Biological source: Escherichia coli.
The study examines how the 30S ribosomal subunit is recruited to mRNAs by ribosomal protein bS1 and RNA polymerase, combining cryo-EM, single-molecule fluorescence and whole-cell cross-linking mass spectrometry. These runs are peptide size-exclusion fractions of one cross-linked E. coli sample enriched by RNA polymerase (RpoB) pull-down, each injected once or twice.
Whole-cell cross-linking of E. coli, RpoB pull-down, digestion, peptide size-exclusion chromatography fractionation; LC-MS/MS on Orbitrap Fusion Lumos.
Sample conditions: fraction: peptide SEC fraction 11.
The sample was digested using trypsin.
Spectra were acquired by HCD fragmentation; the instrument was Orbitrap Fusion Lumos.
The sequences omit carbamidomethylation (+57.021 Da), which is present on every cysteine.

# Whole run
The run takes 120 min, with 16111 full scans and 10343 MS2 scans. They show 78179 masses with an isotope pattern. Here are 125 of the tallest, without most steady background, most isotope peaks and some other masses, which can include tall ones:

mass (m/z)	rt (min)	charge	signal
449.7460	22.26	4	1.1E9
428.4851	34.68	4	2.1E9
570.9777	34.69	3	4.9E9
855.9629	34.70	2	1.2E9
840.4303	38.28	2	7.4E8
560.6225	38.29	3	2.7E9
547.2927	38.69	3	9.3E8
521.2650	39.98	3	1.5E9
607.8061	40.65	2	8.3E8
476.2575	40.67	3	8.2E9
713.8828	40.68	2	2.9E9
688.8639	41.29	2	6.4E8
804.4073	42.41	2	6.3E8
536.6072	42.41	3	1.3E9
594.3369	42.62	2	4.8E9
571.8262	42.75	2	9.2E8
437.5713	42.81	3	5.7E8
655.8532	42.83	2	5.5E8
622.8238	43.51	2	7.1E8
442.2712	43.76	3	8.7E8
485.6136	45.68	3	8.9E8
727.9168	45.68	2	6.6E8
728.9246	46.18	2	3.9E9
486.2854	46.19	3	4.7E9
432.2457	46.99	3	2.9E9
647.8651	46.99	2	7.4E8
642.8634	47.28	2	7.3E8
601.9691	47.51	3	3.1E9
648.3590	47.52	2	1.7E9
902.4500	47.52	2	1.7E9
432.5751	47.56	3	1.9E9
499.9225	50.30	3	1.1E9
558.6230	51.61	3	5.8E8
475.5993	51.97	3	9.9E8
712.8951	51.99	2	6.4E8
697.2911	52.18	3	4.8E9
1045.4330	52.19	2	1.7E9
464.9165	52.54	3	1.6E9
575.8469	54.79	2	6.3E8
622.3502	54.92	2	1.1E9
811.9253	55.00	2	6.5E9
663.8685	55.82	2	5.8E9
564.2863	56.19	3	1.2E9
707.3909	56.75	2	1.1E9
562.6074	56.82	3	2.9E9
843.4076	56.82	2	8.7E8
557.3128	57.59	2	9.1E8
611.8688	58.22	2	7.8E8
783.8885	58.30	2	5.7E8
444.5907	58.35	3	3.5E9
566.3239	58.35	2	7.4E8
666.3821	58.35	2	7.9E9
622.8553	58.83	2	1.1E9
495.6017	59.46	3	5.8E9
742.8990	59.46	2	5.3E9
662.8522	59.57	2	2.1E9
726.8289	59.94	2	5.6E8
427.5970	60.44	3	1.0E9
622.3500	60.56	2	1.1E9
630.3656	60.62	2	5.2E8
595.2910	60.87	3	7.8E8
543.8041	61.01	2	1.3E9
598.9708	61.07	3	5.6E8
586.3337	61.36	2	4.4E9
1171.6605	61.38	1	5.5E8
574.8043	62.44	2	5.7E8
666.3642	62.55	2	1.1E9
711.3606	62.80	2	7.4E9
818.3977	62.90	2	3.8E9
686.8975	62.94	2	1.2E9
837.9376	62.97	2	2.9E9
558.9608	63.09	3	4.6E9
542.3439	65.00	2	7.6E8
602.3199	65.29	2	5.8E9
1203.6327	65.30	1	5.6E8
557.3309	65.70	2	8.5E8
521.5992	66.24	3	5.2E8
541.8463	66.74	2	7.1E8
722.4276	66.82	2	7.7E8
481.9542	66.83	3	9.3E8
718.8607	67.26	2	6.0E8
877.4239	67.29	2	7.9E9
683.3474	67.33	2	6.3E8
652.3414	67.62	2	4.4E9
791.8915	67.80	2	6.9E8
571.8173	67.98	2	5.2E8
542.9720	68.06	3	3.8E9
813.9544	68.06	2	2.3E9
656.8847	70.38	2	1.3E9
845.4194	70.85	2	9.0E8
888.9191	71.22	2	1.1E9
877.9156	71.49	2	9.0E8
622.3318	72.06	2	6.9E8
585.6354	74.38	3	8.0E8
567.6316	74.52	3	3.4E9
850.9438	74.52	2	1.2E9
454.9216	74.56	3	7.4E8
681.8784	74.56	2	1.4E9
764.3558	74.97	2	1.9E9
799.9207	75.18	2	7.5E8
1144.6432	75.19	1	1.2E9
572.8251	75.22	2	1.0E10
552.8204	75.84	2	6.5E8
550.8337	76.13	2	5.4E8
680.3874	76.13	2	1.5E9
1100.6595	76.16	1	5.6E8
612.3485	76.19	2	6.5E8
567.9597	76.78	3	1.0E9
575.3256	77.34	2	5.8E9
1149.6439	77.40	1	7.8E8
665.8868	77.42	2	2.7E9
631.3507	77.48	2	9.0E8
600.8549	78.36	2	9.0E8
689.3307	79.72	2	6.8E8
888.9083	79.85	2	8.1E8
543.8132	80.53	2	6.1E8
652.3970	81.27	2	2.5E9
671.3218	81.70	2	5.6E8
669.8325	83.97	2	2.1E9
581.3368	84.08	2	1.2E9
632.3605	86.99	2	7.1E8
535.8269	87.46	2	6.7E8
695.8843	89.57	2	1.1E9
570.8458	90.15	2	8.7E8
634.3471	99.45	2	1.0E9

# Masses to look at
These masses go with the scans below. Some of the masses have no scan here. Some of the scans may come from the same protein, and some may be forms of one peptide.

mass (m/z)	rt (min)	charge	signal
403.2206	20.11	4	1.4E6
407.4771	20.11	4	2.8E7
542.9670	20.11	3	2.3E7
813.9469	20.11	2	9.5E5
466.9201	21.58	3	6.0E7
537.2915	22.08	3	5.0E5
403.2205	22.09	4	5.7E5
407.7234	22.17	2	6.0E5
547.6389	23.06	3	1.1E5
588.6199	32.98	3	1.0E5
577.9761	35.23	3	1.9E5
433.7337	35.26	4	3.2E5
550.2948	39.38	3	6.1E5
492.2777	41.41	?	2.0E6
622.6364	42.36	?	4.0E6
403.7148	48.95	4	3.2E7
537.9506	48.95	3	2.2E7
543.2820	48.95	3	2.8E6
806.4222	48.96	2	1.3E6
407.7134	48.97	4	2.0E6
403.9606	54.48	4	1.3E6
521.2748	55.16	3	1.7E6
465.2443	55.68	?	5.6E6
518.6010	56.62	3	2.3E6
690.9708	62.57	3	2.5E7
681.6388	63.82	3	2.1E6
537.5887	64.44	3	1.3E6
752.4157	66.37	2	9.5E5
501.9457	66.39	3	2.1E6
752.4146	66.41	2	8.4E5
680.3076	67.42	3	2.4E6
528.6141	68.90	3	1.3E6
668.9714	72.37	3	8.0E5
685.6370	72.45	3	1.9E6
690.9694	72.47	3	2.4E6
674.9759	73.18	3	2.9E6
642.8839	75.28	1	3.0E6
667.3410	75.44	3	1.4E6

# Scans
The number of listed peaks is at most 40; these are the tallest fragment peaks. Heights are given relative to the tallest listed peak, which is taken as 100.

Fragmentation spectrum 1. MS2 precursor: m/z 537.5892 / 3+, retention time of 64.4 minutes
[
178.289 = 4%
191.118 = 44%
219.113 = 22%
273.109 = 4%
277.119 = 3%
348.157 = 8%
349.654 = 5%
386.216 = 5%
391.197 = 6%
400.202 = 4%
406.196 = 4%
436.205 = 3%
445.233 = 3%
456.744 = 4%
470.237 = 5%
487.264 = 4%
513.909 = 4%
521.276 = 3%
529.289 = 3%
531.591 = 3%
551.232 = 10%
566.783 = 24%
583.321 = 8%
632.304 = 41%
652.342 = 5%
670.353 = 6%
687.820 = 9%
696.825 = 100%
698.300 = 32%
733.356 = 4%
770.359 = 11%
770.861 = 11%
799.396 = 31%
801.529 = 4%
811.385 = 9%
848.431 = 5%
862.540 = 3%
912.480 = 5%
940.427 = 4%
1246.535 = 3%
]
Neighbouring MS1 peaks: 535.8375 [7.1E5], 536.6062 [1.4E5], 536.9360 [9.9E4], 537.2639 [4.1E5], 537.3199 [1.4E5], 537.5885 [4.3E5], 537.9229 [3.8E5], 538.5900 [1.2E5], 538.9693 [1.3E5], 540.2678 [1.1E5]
Annotated peaks: 696.83 -> y12^2 | 191.12 -> a2 | 632.30 -> y11^2 | 566.78 -> y10^2 | 219.11 -> b2 | 770.86 -> y13^2 iso1 | 770.36 -> y13^2 | 687.82 -> y12-H2O^2 | 348.16 -> b3 | 513.91 -> y13^3 | 733.36 -> y7 | 521.28 -> y5 | 445.23 -> y8^2 | 277.12 -> FE internal
Top hit: AFEMGWRPDMSGVK (99%)
Likely co-fragmented peptide: TRPDLSEIFDDSSK (3+, m/z 537.26): 436.21 -> y4 | 470.24 -> b4 | 551.23 -> y5 | 583.32 -> b5 | 670.35 -> b6 | 698.30 -> y6 | 799.40 -> b7 | 811.39 -> y7 | 912.48 -> b8 | 940.43 -> y8

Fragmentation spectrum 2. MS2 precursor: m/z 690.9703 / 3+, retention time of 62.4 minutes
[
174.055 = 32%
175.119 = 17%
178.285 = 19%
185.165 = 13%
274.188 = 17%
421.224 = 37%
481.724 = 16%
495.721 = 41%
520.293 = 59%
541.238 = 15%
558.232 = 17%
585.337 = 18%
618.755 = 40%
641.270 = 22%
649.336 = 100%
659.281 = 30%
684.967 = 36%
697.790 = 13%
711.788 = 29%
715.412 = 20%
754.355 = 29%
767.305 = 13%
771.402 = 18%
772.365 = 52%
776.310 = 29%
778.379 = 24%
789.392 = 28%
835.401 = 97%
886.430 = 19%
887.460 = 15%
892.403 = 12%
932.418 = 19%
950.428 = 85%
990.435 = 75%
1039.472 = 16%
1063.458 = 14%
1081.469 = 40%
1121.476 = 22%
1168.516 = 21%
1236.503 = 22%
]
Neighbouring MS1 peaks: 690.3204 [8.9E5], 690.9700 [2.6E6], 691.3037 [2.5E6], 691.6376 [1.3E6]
Annotated peaks: 649.34 -> y5 | 835.40 -> y7 | 950.43 -> y8 | 990.44 -> b8 | 520.29 -> y4 | 772.37 -> b7 | 495.72 -> b8^2 | 1081.47 -> y9 | 618.76 -> b10^2 | 421.22 -> y3 | 684.97 -> precursor-H2O^3 | 659.28 -> b6 | 711.79 -> b12^2 | 754.36 -> b7-H2O | 776.31 -> b13^2 | 778.38 -> y6 | 1121.48 -> b9 | 641.27 -> b6-H2O | 1236.50 -> b10 | 886.43 -> y8-CH4SO | 932.42 -> y8-H2O | 585.34 -> y5-CH4SO | 771.40 -> y7-CH4SO | 274.19 -> y2 | 558.23 -> b5 | 175.12 -> y1 | 541.24 -> y9^2 | 1063.46 -> y9-H2O | 767.31 -> b13-H2O^2
Top hit: AGHEYTLW[Dioxidation]MDGEEVM[Oxidation]VR (90%)

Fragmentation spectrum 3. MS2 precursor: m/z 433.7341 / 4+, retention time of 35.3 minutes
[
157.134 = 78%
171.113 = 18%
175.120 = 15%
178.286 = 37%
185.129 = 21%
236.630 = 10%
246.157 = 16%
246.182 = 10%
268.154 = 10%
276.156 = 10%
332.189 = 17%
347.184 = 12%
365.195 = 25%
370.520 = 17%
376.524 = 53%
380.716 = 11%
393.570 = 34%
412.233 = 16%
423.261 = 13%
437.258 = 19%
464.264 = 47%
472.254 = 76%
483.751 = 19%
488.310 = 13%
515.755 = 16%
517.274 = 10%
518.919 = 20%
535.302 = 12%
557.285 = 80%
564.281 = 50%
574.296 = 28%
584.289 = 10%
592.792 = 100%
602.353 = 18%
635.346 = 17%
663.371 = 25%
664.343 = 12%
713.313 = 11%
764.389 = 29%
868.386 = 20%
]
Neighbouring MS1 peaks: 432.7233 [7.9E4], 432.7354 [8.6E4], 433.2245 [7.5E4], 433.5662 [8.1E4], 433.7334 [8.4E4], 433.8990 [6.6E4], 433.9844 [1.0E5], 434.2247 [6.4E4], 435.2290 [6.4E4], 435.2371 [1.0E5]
Annotated peaks: 472.25 -> y4 | 574.30 -> b9^2 | 663.37 -> b5 | 437.26 -> b7^2 | 332.19 -> b5^2 | 246.16 -> y2 | 175.12 -> y1 | 380.72 -> b6^2 | 517.27 -> b8^2 | 276.16 -> b2-H2O | 236.63 -> y4^2
Top hit: RHLQQPLCNIPEAR (99%)

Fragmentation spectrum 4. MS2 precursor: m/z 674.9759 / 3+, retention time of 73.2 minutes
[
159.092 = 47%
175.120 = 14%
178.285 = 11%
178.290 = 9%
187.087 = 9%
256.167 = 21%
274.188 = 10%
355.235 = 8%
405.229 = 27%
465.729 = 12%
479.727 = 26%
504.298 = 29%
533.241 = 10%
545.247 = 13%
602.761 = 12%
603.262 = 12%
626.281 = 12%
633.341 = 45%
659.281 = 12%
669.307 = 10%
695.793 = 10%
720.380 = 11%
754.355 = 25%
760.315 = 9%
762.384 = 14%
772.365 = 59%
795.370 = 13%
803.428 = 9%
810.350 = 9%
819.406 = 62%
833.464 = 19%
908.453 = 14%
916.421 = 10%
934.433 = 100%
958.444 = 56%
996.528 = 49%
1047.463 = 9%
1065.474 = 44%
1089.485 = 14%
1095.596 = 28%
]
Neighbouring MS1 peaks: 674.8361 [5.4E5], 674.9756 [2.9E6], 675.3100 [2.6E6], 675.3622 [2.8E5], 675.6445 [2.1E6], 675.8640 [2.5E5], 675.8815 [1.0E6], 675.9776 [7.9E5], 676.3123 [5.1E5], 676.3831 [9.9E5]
Against scan 2, this peptide measures about 47.98 Da lighter. The peaks in common include scan 2's b6, b7, y1 and y2.
Annotated peaks: 934.43 -> y8 | 819.41 -> y7 | 772.37 -> b7 | 958.44 -> b8 | 159.09 -> imm W | 633.34 -> y5 | 1065.47 -> y9 | 504.30 -> y4 | 405.23 -> y3 | 479.73 -> b8^2 | 754.36 -> b7-H2O | 175.12 -> y1 | 762.38 -> y6 | 1089.49 -> b9 | 545.25 -> b9^2 | 626.28 -> y10^2 | 659.28 -> b6 | 603.26 -> b10^2 iso1 | 602.76 -> b10^2 | 916.42 -> y8-H2O | 274.19 -> y2 | 695.79 -> b12^2 | 669.31 -> precursor-NH3^3 | 533.24 -> y9^2 | 1047.46 -> y9-H2O | 760.32 -> b13^2
Top hit: AGHEYTLWMDGEEVMVR (99%)

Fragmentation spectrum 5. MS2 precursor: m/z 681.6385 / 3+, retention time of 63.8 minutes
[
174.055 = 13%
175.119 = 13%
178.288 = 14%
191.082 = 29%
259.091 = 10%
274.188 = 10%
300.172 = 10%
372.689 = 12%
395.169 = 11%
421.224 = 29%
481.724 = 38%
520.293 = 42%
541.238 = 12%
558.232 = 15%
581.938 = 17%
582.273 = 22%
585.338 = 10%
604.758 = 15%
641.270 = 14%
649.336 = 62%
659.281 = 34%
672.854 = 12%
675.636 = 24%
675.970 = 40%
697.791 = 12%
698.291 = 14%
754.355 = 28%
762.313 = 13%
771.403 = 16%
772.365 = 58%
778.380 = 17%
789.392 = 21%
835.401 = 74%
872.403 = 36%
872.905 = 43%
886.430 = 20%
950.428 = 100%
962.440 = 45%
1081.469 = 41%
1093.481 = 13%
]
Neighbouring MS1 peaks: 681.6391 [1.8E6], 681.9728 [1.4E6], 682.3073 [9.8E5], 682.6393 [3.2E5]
Compared with scan 4, the neutral mass is about 19.99 Da heavier. Shared peaks include scan 4's b6, b7, y1 and y2.
Annotated peaks: 950.43 -> y8 | 835.40 -> y7 | 649.34 -> y5 | 772.37 -> b7 | 962.44 -> b8 | 520.29 -> y4 | 1081.47 -> y9 | 675.97 -> precursor-NH3^3 | 481.72 -> b8^2 | 659.28 -> b6 | 421.22 -> y3 | 754.36 -> b7-H2O | 675.64 -> precursor-H2O^3 | 886.43 -> y8-CH4SO | 778.38 -> y6 | 771.40 -> y7-CH4SO | 558.23 -> b5 | 604.76 -> b10^2 | 641.27 -> b6-H2O | 698.29 -> b12^2 iso1 | 762.31 -> b13^2 | 175.12 -> y1 | 1093.48 -> b9 | 697.79 -> b12^2 | 541.24 -> y9^2 | 395.17 -> b4 | 274.19 -> y2 | 585.34 -> y5-CH4SO
Top hit: AGHEYTLW[Trp->Kynurenin]MDGEEVM[Oxidation]VR (90%)

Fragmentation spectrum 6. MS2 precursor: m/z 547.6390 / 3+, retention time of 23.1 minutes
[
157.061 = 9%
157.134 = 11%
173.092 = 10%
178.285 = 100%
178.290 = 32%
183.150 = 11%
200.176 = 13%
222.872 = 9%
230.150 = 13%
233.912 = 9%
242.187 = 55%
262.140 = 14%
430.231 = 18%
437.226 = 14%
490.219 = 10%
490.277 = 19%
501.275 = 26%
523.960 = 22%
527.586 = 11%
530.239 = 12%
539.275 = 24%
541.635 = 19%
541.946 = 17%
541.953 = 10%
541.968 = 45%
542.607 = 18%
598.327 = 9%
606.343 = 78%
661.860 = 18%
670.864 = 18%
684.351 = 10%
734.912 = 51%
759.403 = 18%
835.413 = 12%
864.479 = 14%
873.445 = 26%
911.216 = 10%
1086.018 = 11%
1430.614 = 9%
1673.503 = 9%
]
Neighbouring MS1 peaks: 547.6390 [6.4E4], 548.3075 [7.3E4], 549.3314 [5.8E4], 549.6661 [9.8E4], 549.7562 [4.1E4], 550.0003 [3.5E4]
Annotated peaks: 606.34 -> y11^2 | 242.19 -> y2-H2O | 734.91 -> y13^2 | 541.97 -> precursor-NH3^3 | 501.28 -> y9^2 | 873.45 -> y8 | 523.96 -> y14^3 | 490.28 -> y13^3 | 541.64 -> precursor-H2O^3 | 670.86 -> y12^2 | 759.40 -> y7 | 430.23 -> b4 | 661.86 -> y12-H2O^2 | 437.23 -> y8^2 | 230.15 -> TK internal | 173.09 -> b2
Top hit: ATKEPIKNE[Methyl]ANNGLK (35%); else none of these (65%)

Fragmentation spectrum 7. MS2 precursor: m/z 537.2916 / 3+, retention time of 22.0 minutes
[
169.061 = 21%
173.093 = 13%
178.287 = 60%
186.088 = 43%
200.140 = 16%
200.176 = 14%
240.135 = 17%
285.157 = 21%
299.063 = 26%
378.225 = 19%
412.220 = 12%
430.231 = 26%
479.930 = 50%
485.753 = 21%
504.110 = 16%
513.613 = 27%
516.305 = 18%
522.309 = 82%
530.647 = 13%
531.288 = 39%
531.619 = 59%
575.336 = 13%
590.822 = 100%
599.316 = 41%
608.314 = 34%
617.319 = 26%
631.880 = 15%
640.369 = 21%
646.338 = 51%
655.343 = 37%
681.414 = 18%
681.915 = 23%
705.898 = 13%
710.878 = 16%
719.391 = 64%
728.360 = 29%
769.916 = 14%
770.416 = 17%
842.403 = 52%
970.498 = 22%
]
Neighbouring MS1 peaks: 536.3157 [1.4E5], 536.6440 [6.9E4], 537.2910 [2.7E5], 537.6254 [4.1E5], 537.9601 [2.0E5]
Annotated peaks: 590.82 -> y11^2 | 719.39 -> y13^2 | 531.62 -> precursor-NH3^3 | 842.40 -> y8 | 646.34 -> y12-H2O^2 | 479.93 -> y13^3 | 599.32 -> y6 | 531.29 -> precursor-H2O^3 | 655.34 -> y12^2 | 728.36 -> y7 | 513.61 -> y14^3 | 430.23 -> b4 | 970.50 -> y9 | 285.16 -> NGL internal | 169.06 -> AN[Ammonia-loss] internal | 485.75 -> y9^2 | 640.37 -> b6 | 770.42 -> y14^2 iso1 | 710.88 -> y13-NH3^2 | 769.92 -> y14^2 | 173.09 -> b2 | 412.22 -> b4-H2O
Top hit: ATKEPIKNEAN[Ammonia-loss]NGLK (35%); else ATKEPIKNEANN[Ammonia-loss]GLK (35%); else none of these (30%)
The site of the modification is ambiguous.

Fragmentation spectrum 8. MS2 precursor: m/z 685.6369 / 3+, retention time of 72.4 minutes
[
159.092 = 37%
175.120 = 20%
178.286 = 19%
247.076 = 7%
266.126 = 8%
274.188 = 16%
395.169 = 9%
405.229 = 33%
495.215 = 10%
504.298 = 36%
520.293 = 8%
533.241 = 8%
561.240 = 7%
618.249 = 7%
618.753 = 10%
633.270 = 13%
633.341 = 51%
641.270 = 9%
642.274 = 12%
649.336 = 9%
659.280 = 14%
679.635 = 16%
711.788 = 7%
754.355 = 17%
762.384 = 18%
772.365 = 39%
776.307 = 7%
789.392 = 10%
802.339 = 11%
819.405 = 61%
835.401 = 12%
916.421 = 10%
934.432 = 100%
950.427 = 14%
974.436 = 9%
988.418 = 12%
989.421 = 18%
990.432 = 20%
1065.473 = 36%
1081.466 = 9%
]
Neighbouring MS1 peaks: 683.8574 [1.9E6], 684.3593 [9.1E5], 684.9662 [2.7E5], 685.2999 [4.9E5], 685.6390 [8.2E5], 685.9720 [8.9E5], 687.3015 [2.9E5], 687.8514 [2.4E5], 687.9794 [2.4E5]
Compared with scan 5, this peptide measures about 12.00 Da heavier. Shared peaks include scan 5's b4, b6, b7, y1, y2 and y9. Shifted by that mass: scan 5's b8 to 974.44.
Annotated peaks: 934.43 -> y8 | 819.41 -> y7 | 633.34 -> y5 | 772.37 -> b7 | 159.09 -> imm W | 504.30 -> y4 | 405.23 -> y3 | 175.12 -> y1 | 762.38 -> y6 | 754.36 -> b7-H2O | 679.64 -> precursor-H2O^3 | 274.19 -> y2 | 659.28 -> b6 | 633.27 -> y10-H2O^2 | 642.27 -> y10^2 | 916.42 -> y8-H2O | 618.75 -> b10^2 | 641.27 -> b6-H2O | 1081.47 -> y9 | 974.44 -> b8 | 395.17 -> b4 | 266.13 -> b3 | 711.79 -> b12^2 | 561.24 -> b9^2 | 776.31 -> b13^2
Top hit: AGHEYTLW[Oxidation]M[Oxidation]DGEEVMVR (99%)

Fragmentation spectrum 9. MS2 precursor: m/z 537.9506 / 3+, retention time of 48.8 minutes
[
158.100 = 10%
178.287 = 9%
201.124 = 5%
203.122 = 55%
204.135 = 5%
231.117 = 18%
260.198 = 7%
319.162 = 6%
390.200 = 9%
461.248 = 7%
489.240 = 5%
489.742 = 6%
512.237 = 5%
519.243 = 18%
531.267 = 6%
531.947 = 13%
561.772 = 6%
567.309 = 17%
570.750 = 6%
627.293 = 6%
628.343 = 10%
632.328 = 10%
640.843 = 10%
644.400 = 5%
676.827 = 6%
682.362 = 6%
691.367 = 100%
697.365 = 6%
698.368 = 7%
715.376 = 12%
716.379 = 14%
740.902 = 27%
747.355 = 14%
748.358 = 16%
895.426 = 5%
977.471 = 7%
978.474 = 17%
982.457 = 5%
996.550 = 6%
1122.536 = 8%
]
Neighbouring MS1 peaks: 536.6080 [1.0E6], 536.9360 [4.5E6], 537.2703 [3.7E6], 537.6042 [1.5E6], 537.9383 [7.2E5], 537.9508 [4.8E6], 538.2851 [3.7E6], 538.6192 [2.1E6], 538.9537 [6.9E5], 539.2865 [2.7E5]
Annotated peaks: 691.37 -> y12^2 | 203.12 -> a2 | 740.90 -> y13^2 | 231.12 -> b2 | 567.31 -> y10^2 | 531.95 -> precursor-H2O^3 | 640.84 -> y11^2 | 632.33 -> y11-NH3^2 | 260.20 -> y2 | 461.25 -> y12^3 | 682.36 -> y12-H2O^2 | 996.55 -> y9 | 570.75 -> b10^2 | 627.29 -> b11^2 | 676.83 -> b12^2 | 644.40 -> y6 | 201.12 -> VT internal
Top hit: MVTFHTNHGDIVIK (99%)

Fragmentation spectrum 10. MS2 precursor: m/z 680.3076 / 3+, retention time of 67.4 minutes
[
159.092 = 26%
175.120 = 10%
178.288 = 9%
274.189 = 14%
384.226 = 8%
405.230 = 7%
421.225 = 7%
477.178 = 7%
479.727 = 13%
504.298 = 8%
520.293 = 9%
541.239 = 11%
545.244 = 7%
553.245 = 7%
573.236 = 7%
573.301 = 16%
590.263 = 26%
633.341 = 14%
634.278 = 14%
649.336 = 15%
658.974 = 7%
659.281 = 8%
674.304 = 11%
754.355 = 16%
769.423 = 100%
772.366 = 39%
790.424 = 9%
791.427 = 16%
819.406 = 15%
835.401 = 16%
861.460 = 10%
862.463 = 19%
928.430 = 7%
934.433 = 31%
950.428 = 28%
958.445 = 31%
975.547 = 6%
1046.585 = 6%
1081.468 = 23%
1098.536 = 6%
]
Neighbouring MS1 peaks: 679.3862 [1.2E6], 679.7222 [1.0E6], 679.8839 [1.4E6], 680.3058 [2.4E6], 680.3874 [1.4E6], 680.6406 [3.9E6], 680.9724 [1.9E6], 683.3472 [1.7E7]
Relative to scan 8, the neutral mass is about 15.99 Da lighter. Shared peaks include scan 8's y1, y2, y3, y4, y5, y7, y8 and y9. Moved by the same mass, divided by the ion's charge: that scan's b8 to 958.45, b9^2 to 553.25, y10^2 to 634.28.
Annotated peaks: 772.37 -> b7 | 958.45 -> b8 | 934.43 -> y8 | 159.09 -> imm W | 1081.47 -> y9 | 754.36 -> b7-H2O | 819.41 -> y7 | 274.19 -> y2 | 634.28 -> y10^2 | 633.34 -> y5 | 479.73 -> b8^2 | 541.24 -> y9^2 | 674.30 -> precursor-H2O^3 | 175.12 -> y1 | 659.28 -> b6 | 504.30 -> y4 | 553.25 -> b9^2 | 658.97 -> precursor-CH4SO^3 | 405.23 -> y3
Top hit: AGHEYTLWM[Oxidation]DGEEVMVR (75%); else AGHEYTLWMDGEEVM[Oxidation]VR (20%)
The site of the modification is ambiguous.

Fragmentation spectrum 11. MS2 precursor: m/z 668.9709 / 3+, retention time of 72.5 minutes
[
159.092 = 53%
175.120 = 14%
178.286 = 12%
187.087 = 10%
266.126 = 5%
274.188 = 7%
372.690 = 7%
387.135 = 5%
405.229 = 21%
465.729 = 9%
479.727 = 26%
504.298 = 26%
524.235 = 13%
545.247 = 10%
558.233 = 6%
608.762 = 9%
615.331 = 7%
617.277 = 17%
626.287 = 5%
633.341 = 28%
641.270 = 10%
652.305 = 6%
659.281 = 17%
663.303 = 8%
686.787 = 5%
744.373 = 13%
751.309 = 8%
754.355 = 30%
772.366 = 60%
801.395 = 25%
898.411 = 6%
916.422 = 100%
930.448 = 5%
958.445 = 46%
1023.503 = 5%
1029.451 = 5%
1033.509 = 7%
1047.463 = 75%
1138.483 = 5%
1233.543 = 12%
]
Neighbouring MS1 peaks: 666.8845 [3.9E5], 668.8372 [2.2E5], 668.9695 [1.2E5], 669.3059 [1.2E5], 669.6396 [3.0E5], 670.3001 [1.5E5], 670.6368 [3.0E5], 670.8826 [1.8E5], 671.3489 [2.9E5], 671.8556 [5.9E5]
Relative to scan 4, this peptide measures about 18.01 Da lighter. Recurring here: scan 4's b8, b8^2, b9^2, y1, y2, y3, y4 and y5. Moved by the same mass, divided by the ion's charge: scan 4's b12^2 to 686.79, b13^2 to 751.31, y6 to 744.37, y7 to 801.40, y8 to 916.42.
Annotated peaks: 916.42 -> y8 | 1047.46 -> y9 | 772.37 -> b7 | 159.09 -> imm W | 958.45 -> b8 | 754.36 -> b7-H2O | 633.34 -> y5 | 479.73 -> b8^2 | 504.30 -> y4 | 801.40 -> y7 | 405.23 -> y3 | 659.28 -> b6 | 617.28 -> y10^2 | 175.12 -> y1 | 744.37 -> y6 | 524.24 -> y9^2 | 1233.54 -> y10 | 641.27 -> b6-H2O | 545.25 -> b9^2 | 608.76 -> y10-NH3^2 | 751.31 -> b13^2 | 663.30 -> precursor-NH3^3 | 615.33 -> y5-H2O | 274.19 -> y2 | 372.69 -> y6^2 | 558.23 -> b5 | 898.41 -> y8-H2O | 686.79 -> b12^2 | 930.45 -> a8 | 1029.45 -> y9-H2O | 266.13 -> b3 | 626.29 -> y15^3
Top hit: AGHEYTLWMDGE[Dehydrated]EVMVR (85%); else none of these (15%)

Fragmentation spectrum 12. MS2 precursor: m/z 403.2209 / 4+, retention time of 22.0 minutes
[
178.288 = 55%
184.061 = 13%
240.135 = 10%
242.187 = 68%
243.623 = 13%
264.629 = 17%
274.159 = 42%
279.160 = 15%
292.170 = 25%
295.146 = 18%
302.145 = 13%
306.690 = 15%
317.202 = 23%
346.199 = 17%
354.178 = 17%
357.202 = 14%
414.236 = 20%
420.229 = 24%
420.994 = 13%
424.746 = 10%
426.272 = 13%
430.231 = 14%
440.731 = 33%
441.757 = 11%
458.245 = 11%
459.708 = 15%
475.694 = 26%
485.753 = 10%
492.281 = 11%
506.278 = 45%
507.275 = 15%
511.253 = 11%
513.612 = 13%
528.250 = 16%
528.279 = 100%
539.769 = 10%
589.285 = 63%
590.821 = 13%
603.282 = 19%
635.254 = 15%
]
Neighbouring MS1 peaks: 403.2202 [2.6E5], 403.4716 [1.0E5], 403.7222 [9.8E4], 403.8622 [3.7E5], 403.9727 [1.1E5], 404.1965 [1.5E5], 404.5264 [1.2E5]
Annotated peaks: 528.28 -> y5 | 242.19 -> y2-H2O | 506.28 -> b9^2 | 414.24 -> y4 | 430.23 -> b4 | 590.82 -> y11^2 | 513.61 -> y14^3 | 511.25 -> y5-NH3 | 441.76 -> b8^2 | 485.75 -> y9^2
Top hit: ATKEPIKNEANN[Ammonia-loss]GLK (55%); else ATKEPIKNEAN[Ammonia-loss]NGLK (15%); else none of these (30%)
The site of the modification is ambiguous.

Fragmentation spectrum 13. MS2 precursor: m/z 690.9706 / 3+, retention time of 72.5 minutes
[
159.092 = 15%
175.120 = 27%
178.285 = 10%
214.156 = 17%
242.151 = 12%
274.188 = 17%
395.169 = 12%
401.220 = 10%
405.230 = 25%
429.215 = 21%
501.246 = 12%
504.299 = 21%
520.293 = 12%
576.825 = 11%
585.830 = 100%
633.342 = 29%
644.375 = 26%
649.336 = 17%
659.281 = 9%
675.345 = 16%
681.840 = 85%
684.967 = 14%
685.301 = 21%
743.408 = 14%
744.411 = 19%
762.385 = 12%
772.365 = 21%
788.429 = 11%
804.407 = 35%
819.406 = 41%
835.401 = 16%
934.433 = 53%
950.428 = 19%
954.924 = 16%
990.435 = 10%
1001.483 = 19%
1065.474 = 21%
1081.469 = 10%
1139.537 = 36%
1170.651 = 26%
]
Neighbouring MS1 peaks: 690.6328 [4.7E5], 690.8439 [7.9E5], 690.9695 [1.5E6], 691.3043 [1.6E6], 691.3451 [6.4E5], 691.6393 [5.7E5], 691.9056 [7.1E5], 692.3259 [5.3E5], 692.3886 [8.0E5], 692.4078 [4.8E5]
Same precursor as scan 2, but 10 min later. A modification may sit on another residue here, which would move the fragments between the two sites. The peaks in common include scan 2's b6, b7, b8, y1, y2 and y9.
Annotated peaks: 934.43 -> y8 | 819.41 -> y7 | 633.34 -> y5 | 175.12 -> y1 | 405.23 -> y3 | 685.30 -> precursor-NH3^3 | 772.37 -> b7 | 504.30 -> y4 | 274.19 -> y2 | 159.09 -> imm W | 684.97 -> precursor-H2O^3 | 395.17 -> b4 | 762.39 -> y6 | 1081.47 -> y9 | 990.44 -> b8 | 659.28 -> b6
Top hit: AGHEYTLW[Dioxidation]M[Oxidation]DGEEVMVR (90%)

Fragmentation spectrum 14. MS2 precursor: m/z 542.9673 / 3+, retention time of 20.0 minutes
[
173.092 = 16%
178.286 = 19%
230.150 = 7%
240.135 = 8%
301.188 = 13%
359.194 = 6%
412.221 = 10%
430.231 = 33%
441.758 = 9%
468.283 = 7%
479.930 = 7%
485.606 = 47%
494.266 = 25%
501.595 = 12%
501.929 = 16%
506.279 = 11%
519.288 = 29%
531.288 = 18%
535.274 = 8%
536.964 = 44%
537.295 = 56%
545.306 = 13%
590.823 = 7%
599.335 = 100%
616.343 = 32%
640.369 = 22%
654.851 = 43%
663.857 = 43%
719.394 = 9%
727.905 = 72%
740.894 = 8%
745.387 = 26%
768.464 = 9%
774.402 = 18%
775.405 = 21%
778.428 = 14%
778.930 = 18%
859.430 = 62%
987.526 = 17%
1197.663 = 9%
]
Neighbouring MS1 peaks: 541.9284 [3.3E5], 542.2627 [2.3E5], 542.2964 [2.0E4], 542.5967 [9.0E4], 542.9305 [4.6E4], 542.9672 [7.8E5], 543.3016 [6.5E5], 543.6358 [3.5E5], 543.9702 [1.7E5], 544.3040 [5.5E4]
Annotated peaks: 599.34 -> y11^2 | 727.91 -> y13^2 | 859.43 -> y8 | 537.30 -> precursor-NH3^3 | 485.61 -> y13^3 | 536.96 -> precursor-H2O^3 | 654.85 -> y12-H2O^2 | 663.86 -> y12^2 | 430.23 -> b4 | 616.34 -> y6 | 519.29 -> y14^3 | 745.39 -> y7 | 494.27 -> y9^2 | 640.37 -> b6 | 778.93 -> y14^2 iso1 | 987.53 -> y9 | 173.09 -> b2 | 778.43 -> y14^2 | 301.19 -> b3 | 545.31 -> y5 | 506.28 -> b9^2 | 412.22 -> b4-H2O | 768.46 -> b7 | 719.39 -> y13-NH3^2 | 1197.66 -> y11 | 441.76 -> b8^2 | 740.89 -> b14^2 | 468.28 -> KEPI internal | 230.15 -> TK internal | 590.82 -> y11-NH3^2 | 359.19 -> TKE internal
Top hit: ATKEPIKNEANNGLK (99%)

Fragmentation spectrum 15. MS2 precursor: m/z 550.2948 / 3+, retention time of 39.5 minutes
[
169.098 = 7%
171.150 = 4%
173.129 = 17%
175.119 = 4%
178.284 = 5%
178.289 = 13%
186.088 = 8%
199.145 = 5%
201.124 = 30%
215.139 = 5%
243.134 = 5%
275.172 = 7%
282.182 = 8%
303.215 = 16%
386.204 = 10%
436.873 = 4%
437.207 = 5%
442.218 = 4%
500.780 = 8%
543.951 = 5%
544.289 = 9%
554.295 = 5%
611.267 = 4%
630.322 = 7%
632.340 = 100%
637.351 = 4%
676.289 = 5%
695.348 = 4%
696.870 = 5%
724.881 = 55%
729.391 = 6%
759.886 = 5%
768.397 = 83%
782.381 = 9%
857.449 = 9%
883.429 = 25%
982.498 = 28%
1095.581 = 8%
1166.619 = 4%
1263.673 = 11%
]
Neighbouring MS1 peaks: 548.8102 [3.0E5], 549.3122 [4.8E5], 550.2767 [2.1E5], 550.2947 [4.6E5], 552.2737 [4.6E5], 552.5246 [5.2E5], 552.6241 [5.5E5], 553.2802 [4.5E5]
Annotated peaks: 632.34 -> y11^2 | 768.40 -> y14^2 | 724.88 -> y13^2 | 201.12 -> b2 | 982.50 -> y8 | 883.43 -> y7 | 173.13 -> a2 | 303.22 -> y2 | 1263.67 -> y11 | 386.20 -> b4 | 782.38 -> y6 | 544.29 -> precursor-H2O^3 | 1095.58 -> y9 | 186.09 -> GQ internal | 282.18 -> PAI internal | 169.10 -> PA internal | 759.89 -> y14-NH3^2 | 554.30 -> b6 | 695.35 -> y5 | 175.12 -> y1 | 1166.62 -> y10 | 442.22 -> y7^2
Top hit: ISGQPAIVTSYNDKR (99%)

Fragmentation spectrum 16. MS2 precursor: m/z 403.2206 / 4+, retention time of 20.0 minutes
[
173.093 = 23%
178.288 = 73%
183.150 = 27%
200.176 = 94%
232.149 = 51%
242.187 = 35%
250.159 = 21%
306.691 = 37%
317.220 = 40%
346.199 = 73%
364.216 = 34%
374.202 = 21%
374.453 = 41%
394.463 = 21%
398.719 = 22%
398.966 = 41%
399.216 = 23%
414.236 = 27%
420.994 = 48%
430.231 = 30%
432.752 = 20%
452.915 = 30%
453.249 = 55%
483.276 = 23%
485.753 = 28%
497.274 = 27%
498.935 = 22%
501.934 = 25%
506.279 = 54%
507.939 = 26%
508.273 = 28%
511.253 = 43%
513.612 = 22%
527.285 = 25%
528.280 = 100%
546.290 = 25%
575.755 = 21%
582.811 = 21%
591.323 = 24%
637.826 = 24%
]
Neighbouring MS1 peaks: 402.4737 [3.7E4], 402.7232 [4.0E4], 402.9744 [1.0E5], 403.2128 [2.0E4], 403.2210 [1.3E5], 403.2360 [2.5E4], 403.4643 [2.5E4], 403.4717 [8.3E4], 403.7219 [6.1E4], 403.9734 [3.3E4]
Compared with scan 14, this peptide measures about 17.03 Da lighter. Shared peaks include scan 14's b2, b4 and b9^2. Moved by the same mass, divided by the ion's charge: scan 14's y5 to 528.28, y9^2 to 485.75, y14^3 to 513.61.
Annotated peaks: 528.28 -> y5 | 506.28 -> b9^2 | 511.25 -> y5-NH3 | 398.97 -> precursor-NH3^4 | 317.22 -> y3 | 242.19 -> y2-H2O | 430.23 -> b4 | 485.75 -> y9^2 | 414.24 -> y4 | 497.27 -> b9-H2O^2 | 527.29 -> b5 | 173.09 -> b2 | 399.22 -> precursor-NH3^4 iso1 | 513.61 -> y14^3 | 398.72 -> precursor-H2O^4 | 432.75 -> b8-H2O^2
Top hit: ATKEPIKNEANN[Ammonia-loss]GLK (55%); else ATKEPIKNEAN[Ammonia-loss]NGLK (20%); else none of these (25%)
The site of the modification is ambiguous.

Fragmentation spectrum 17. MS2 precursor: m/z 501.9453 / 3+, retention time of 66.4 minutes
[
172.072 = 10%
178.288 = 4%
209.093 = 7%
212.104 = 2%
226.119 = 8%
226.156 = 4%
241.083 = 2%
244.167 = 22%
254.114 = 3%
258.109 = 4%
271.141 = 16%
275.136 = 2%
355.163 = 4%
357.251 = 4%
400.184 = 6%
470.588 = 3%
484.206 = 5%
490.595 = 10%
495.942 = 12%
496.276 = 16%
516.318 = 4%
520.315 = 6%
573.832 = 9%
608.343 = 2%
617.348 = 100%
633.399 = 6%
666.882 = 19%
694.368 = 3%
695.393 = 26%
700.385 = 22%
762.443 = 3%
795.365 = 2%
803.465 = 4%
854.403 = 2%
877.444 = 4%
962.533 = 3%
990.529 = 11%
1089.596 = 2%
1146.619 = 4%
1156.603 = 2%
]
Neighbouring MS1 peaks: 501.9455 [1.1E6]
Annotated peaks: 617.35 -> y10^2 | 695.39 -> y12^2 | 244.17 -> y2 | 666.88 -> y11^2 | 271.14 -> b3 | 496.28 -> precursor-NH3^3 | 495.94 -> precursor-H2O^3 | 172.07 -> b2 | 573.83 -> y9^2 | 520.32 -> y4 | 633.40 -> y5 | 516.32 -> y8^2 | 226.16 -> y2-H2O | 357.25 -> y3 | 254.11 -> b3-NH3 | 762.44 -> y6 | 608.34 -> y10-H2O^2 | 854.40 -> b8-NH3
Top hit: NGVSDRLELYLPK (99%)

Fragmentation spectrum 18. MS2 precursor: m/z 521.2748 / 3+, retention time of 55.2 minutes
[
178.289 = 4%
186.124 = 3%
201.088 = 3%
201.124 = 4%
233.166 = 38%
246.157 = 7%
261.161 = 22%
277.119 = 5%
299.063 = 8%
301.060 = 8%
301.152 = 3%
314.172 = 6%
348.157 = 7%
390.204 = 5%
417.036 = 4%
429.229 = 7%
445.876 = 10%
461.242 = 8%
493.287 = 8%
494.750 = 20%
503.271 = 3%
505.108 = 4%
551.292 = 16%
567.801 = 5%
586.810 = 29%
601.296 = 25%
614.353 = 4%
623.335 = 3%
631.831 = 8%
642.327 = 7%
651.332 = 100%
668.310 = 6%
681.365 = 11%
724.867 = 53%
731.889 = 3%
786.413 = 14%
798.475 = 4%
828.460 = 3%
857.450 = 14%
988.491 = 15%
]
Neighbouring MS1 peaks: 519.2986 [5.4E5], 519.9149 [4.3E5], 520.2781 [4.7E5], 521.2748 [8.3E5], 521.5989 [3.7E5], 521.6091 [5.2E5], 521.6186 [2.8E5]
Annotated peaks: 651.33 -> y12^2 | 724.87 -> y13^2 | 233.17 -> a2 | 586.81 -> y11^2 | 601.30 -> y5 | 261.16 -> b2 | 494.75 -> y9^2 | 551.29 -> y10^2 | 988.49 -> y9 | 857.45 -> y8 | 786.41 -> y7 | 461.24 -> b4 | 429.23 -> y8^2 | 642.33 -> y12-H2O^2 | 246.16 -> y2 | 348.16 -> FEA internal | 314.17 -> EAI internal | 390.20 -> b3 | 277.12 -> FE internal | 201.09 -> EA internal | 186.12 -> GK internal | 301.15 -> y5^2
Top hit: IFEAIMAGKPEEAR (99%)

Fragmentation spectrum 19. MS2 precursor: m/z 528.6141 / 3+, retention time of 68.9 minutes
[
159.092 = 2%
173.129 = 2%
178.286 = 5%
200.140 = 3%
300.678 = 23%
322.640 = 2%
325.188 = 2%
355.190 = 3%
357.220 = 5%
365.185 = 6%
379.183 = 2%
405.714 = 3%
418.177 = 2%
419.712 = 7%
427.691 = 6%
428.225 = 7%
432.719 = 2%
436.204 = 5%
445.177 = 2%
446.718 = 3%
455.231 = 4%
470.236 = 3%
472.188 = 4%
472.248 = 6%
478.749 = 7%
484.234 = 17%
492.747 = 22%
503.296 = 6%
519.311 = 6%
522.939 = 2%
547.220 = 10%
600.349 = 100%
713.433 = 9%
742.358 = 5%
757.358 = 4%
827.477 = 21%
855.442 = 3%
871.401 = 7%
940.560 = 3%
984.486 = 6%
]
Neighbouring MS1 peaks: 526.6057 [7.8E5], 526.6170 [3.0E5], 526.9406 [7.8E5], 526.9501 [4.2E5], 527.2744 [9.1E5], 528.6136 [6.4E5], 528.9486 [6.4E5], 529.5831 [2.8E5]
Annotated peaks: none made
Top hit: no confident match

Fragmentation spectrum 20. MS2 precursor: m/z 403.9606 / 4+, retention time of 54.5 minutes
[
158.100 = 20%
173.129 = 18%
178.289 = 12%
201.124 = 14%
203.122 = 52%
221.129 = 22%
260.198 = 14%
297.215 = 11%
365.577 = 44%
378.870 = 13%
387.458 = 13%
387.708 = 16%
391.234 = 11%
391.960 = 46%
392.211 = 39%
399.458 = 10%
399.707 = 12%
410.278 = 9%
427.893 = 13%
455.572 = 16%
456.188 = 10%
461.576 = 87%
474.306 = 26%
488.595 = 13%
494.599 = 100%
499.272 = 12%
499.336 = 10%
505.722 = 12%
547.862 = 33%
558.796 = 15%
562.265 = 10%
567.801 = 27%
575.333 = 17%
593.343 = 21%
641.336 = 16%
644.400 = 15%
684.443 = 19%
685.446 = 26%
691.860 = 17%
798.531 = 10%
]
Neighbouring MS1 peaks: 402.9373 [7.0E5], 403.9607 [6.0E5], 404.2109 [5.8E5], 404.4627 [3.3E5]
Compared with scan 9, the neutral mass is about 0.98 Da heavier. Shared peaks include scan 9's y2 and y6. Shifted by that mass, divided by the ion's charge: scan 9's y10^2 to 567.80, y11^2 to 641.34, y12^2 to 691.86, y12^3 to 461.58.
Annotated peaks: 494.60 -> y13^3 | 461.58 -> y12^3 | 203.12 -> a2 | 567.80 -> y10^2 | 173.13 -> VT-CO internal | 691.86 -> y12^2 | 641.34 -> y11^2 | 644.40 -> y6 | 558.80 -> y10-H2O^2 | 260.20 -> y2 | 201.12 -> VT internal | 378.87 -> y10^3 | 427.89 -> y11^3 | 499.27 -> y9^2 | 399.71 -> precursor-NH3^4 | 391.23 -> y7^2 | 399.46 -> precursor-H2O^4
Top hit: MVTFHTN[Deamidated]HGDIVIK (95%)

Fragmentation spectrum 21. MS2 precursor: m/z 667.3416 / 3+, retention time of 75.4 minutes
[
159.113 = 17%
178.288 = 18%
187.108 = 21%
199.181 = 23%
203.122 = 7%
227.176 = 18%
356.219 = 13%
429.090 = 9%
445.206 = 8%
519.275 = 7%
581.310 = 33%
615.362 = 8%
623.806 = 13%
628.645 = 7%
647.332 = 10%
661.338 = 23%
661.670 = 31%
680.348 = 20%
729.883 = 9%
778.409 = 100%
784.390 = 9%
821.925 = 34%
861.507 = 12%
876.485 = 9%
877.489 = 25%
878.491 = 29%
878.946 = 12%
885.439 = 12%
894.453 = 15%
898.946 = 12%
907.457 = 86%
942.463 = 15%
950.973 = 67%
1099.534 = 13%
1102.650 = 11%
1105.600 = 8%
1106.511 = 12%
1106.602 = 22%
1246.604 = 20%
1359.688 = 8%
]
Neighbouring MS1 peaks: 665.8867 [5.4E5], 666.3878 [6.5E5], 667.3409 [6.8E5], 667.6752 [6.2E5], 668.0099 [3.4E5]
Annotated peaks: 778.41 -> y13^2 | 907.46 -> y16^2 | 950.97 -> y17^2 | 821.93 -> y14^2 | 661.67 -> precursor-NH3^3 | 661.34 -> precursor-H2O^3 | 187.11 -> b2 | 1246.60 -> y10 | 680.35 -> y11^2 | 159.11 -> a2 | 942.46 -> y17-NH3^2 | 1099.53 -> y9 | 623.81 -> y10^2 | 878.95 -> y15^2 | 885.44 -> y7 | 898.95 -> y16-NH3^2 | 647.33 -> y5 | 729.88 -> y12^2 | 784.39 -> y6 | 445.21 -> b5 | 1359.69 -> y11
Top hit: VSGNSPVIFDVTHALQCR (99%)

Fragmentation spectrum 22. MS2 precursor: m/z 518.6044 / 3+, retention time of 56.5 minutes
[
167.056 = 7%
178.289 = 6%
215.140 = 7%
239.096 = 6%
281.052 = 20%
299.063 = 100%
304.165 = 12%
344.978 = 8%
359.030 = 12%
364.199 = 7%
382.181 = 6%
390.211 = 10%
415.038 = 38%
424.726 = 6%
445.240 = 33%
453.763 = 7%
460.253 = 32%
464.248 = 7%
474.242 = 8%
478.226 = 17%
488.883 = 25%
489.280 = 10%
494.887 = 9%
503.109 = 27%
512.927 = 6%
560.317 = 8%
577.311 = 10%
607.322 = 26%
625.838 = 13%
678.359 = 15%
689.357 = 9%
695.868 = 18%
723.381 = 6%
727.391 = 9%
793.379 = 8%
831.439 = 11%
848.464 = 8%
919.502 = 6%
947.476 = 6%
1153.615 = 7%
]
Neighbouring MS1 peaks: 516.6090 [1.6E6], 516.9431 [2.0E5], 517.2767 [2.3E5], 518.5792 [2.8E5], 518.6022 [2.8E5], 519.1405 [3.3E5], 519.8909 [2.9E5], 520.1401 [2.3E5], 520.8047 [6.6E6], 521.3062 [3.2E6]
Annotated peaks: 445.24 -> y13^3 | 460.25 -> y4 | 607.32 -> y5 | 695.87 -> y14^2 | 678.36 -> y6 | 625.84 -> y12^2 | 304.17 -> y5^2 | 831.44 -> y8-NH3 | 577.31 -> y11^2 | 474.24 -> b10^2 | 848.46 -> y8 | 1153.62 -> y11 | 464.25 -> y14^3 | 947.48 -> b10 | 919.50 -> y9 | 382.18 -> b8^2 | 512.93 -> precursor-NH3^3
Top hit: YGT[Dehydrated]PPHAGLAFGLDR (90%)

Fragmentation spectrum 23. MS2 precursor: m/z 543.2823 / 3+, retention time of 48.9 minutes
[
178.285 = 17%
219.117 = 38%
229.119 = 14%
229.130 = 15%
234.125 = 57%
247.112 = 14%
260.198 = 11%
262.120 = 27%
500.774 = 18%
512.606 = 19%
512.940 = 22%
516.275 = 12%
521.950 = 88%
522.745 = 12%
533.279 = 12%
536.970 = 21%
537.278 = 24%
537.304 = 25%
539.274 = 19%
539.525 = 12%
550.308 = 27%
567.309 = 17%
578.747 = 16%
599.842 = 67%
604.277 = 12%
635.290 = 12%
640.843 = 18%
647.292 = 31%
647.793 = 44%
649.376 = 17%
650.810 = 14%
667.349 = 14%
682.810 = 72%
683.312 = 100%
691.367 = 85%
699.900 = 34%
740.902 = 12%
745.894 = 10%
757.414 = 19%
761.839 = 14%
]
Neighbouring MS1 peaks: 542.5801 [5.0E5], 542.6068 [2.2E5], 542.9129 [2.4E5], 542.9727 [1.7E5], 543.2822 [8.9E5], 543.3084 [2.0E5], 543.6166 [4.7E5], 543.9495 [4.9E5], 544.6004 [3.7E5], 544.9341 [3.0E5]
Relative to scan 9, this peptide measures about 16.00 Da heavier. Recurring here: that scan's y2, y10^2, y11^2, y12^2 and y13^2. Moved by the same mass, divided by the ion's charge: that scan's b2 to 247.11, b10^2 to 578.75, b11^2 to 635.29.
Annotated peaks: 521.95 -> precursor-CH4SO^3 | 691.37 -> y12^2 | 219.12 -> a2 | 537.28 -> precursor-H2O^3 | 640.84 -> y11^2 | 567.31 -> y10^2 | 578.75 -> b10^2 | 247.11 -> b2 | 635.29 -> b11^2 | 740.90 -> y13^2 | 260.20 -> y2
Top hit: M[Oxidation]VTFHTNHGDIVIK (99%)

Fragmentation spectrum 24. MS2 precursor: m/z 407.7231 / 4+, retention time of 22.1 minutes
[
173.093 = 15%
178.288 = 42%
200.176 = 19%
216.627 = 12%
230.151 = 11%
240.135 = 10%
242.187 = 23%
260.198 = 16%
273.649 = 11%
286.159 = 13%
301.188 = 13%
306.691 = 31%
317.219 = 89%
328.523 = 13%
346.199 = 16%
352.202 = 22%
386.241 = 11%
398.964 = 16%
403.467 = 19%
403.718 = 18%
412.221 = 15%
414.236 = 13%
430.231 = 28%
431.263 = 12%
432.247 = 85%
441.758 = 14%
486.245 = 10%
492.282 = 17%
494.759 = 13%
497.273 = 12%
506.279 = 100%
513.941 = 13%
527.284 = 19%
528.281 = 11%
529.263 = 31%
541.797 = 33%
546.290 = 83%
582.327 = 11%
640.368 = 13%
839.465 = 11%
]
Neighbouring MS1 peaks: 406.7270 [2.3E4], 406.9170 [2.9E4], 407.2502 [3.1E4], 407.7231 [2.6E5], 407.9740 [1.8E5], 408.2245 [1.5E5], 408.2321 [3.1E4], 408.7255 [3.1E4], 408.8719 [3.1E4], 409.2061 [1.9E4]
Relative to scan 14, this peptide measures about 0.98 Da heavier. Recurring here: scan 14's b2, b3, b4, b6, b8^2 and b9^2. Moved by the same mass, divided by the ion's charge: that scan's y5 to 546.29, y9^2 to 494.76.
Annotated peaks: 506.28 -> b9^2 | 317.22 -> y3 | 432.25 -> y4 | 546.29 -> y5 | 541.80 -> b10^2 | 529.26 -> y5-NH3 | 430.23 -> b4 | 242.19 -> y2-H2O | 403.47 -> precursor-NH3^4 | 527.28 -> b5 | 403.72 -> precursor-NH3^4 iso1 | 260.20 -> y2 | 173.09 -> b2 | 412.22 -> b4-H2O | 441.76 -> b8^2 | 640.37 -> b6 | 301.19 -> b3 | 494.76 -> y9^2 | 414.24 -> y4-H2O | 216.63 -> y4^2 | 497.27 -> b9-H2O^2 | 582.33 -> PIKNE internal | 273.65 -> y5^2 | 230.15 -> TK internal | 486.25 -> y9-NH3^2
Top hit: ATKEPIKNEANN[Deamidated]GLK (95%)

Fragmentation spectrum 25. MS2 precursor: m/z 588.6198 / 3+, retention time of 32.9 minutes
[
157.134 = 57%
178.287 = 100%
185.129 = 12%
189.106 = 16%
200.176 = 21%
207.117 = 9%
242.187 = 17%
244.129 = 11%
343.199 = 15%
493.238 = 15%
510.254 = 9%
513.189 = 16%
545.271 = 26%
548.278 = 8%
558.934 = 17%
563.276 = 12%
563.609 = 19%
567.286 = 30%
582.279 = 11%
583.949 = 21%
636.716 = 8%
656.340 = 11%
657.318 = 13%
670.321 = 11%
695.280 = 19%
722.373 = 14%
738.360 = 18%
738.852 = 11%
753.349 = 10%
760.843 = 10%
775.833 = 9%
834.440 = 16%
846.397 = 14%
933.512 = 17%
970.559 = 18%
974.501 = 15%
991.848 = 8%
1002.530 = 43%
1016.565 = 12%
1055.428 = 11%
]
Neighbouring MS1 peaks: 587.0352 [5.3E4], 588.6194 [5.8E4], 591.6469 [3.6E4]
Annotated peaks: 567.29 -> precursor-CH4SO^3 | 545.27 -> y10^2 | 493.24 -> b9^2 | 670.32 -> y12^2 | 738.85 -> y13^2
Top hit: SSIHSYRGPGLEEGM[Oxidation]K (90%)

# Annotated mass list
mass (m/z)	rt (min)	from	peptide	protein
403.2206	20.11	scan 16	ATKEPIKNEANN[Ammonia-loss]GLK (uncertain)	ppiB, if the peptide is right
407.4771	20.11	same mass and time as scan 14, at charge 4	ATKEPIKNEANNGLK	ppiB
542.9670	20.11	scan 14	ATKEPIKNEANNGLK	ppiB
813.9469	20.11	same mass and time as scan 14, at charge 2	ATKEPIKNEANNGLK	ppiB
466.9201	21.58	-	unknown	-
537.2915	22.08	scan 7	ATKEPIKNEAN[Ammonia-loss]NGLK (only a guess)	ppiB, if the peptide is right
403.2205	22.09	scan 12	ATKEPIKNEANN[Ammonia-loss]GLK (uncertain)	ppiB, if the peptide is right
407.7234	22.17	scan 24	ATKEPIKNEANN[Deamidated]GLK	ppiB
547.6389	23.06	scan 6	ATKEPIKNE[Methyl]ANNGLK (only a guess)	ppiB, if the peptide is right
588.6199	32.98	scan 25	SSIHSYRGPGLEEGM[Oxidation]K	kdsA
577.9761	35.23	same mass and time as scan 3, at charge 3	RHLQQPLCNIPEAR	glnD
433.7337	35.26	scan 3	RHLQQPLCNIPEAR	glnD
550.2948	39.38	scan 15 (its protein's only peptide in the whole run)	ISGQPAIVTSYNDKR	topB (rests on one peptide)
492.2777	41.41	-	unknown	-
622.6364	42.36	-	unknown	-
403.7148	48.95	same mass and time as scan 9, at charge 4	MVTFHTNHGDIVIK	ppiB
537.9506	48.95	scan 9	MVTFHTNHGDIVIK	ppiB
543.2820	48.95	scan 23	M[Oxidation]VTFHTNHGDIVIK	ppiB
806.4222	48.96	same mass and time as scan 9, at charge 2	MVTFHTNHGDIVIK	ppiB
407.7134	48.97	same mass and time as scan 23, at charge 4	M[Oxidation]VTFHTNHGDIVIK	ppiB
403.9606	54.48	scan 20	MVTFHTN[Deamidated]HGDIVIK	ppiB
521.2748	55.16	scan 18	IFEAIMAGKPEEAR	pdhR
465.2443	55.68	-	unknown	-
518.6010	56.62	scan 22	YGT[Dehydrated]PPHAGLAFGLDR	aspS
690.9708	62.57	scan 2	AGHEYTLW[Dioxidation]MDGEEVM[Oxidation]VR	yacL
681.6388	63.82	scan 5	AGHEYTLW[Trp->Kynurenin]MDGEEVM[Oxidation]VR	yacL
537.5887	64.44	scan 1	AFEMGWRPDMSGVK	gltD
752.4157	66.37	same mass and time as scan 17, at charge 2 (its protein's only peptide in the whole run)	NGVSDRLELYLPK	prmA (rests on one peptide)
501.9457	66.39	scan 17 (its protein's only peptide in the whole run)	NGVSDRLELYLPK	prmA (rests on one peptide)
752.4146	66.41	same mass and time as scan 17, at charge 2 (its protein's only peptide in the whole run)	NGVSDRLELYLPK	prmA (rests on one peptide)
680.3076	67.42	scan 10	AGHEYTLWM[Oxidation]DGEEVMVR (site uncertain)	yacL
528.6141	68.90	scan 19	unknown	-
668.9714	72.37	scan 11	AGHEYTLWMDGE[Dehydrated]EVMVR	yacL
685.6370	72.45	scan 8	AGHEYTLW[Oxidation]M[Oxidation]DGEEVMVR	yacL
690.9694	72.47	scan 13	AGHEYTLW[Dioxidation]M[Oxidation]DGEEVMVR	yacL
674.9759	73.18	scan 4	AGHEYTLWMDGEEVMVR	yacL
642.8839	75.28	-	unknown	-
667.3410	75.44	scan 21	VSGNSPVIFDVTHALQCR	kdsA

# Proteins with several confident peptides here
- Scans 9, 14, 20, 23 and 24: 2 peptides of Peptidyl-prolyl cis-trans isomerase B (ppiB, P23869). These scans cover residues 1-14 and 63-77 of its 164 residues. Scans 6, 7, 12 and 16 may belong here too.
- Scans 21 and 25: 2 peptides of 2-dehydro-3-deoxyphosphooctonate aldolase (kdsA, Q8XDE7). These scans cover residues 64-79 and 190-207 of its 284 residues.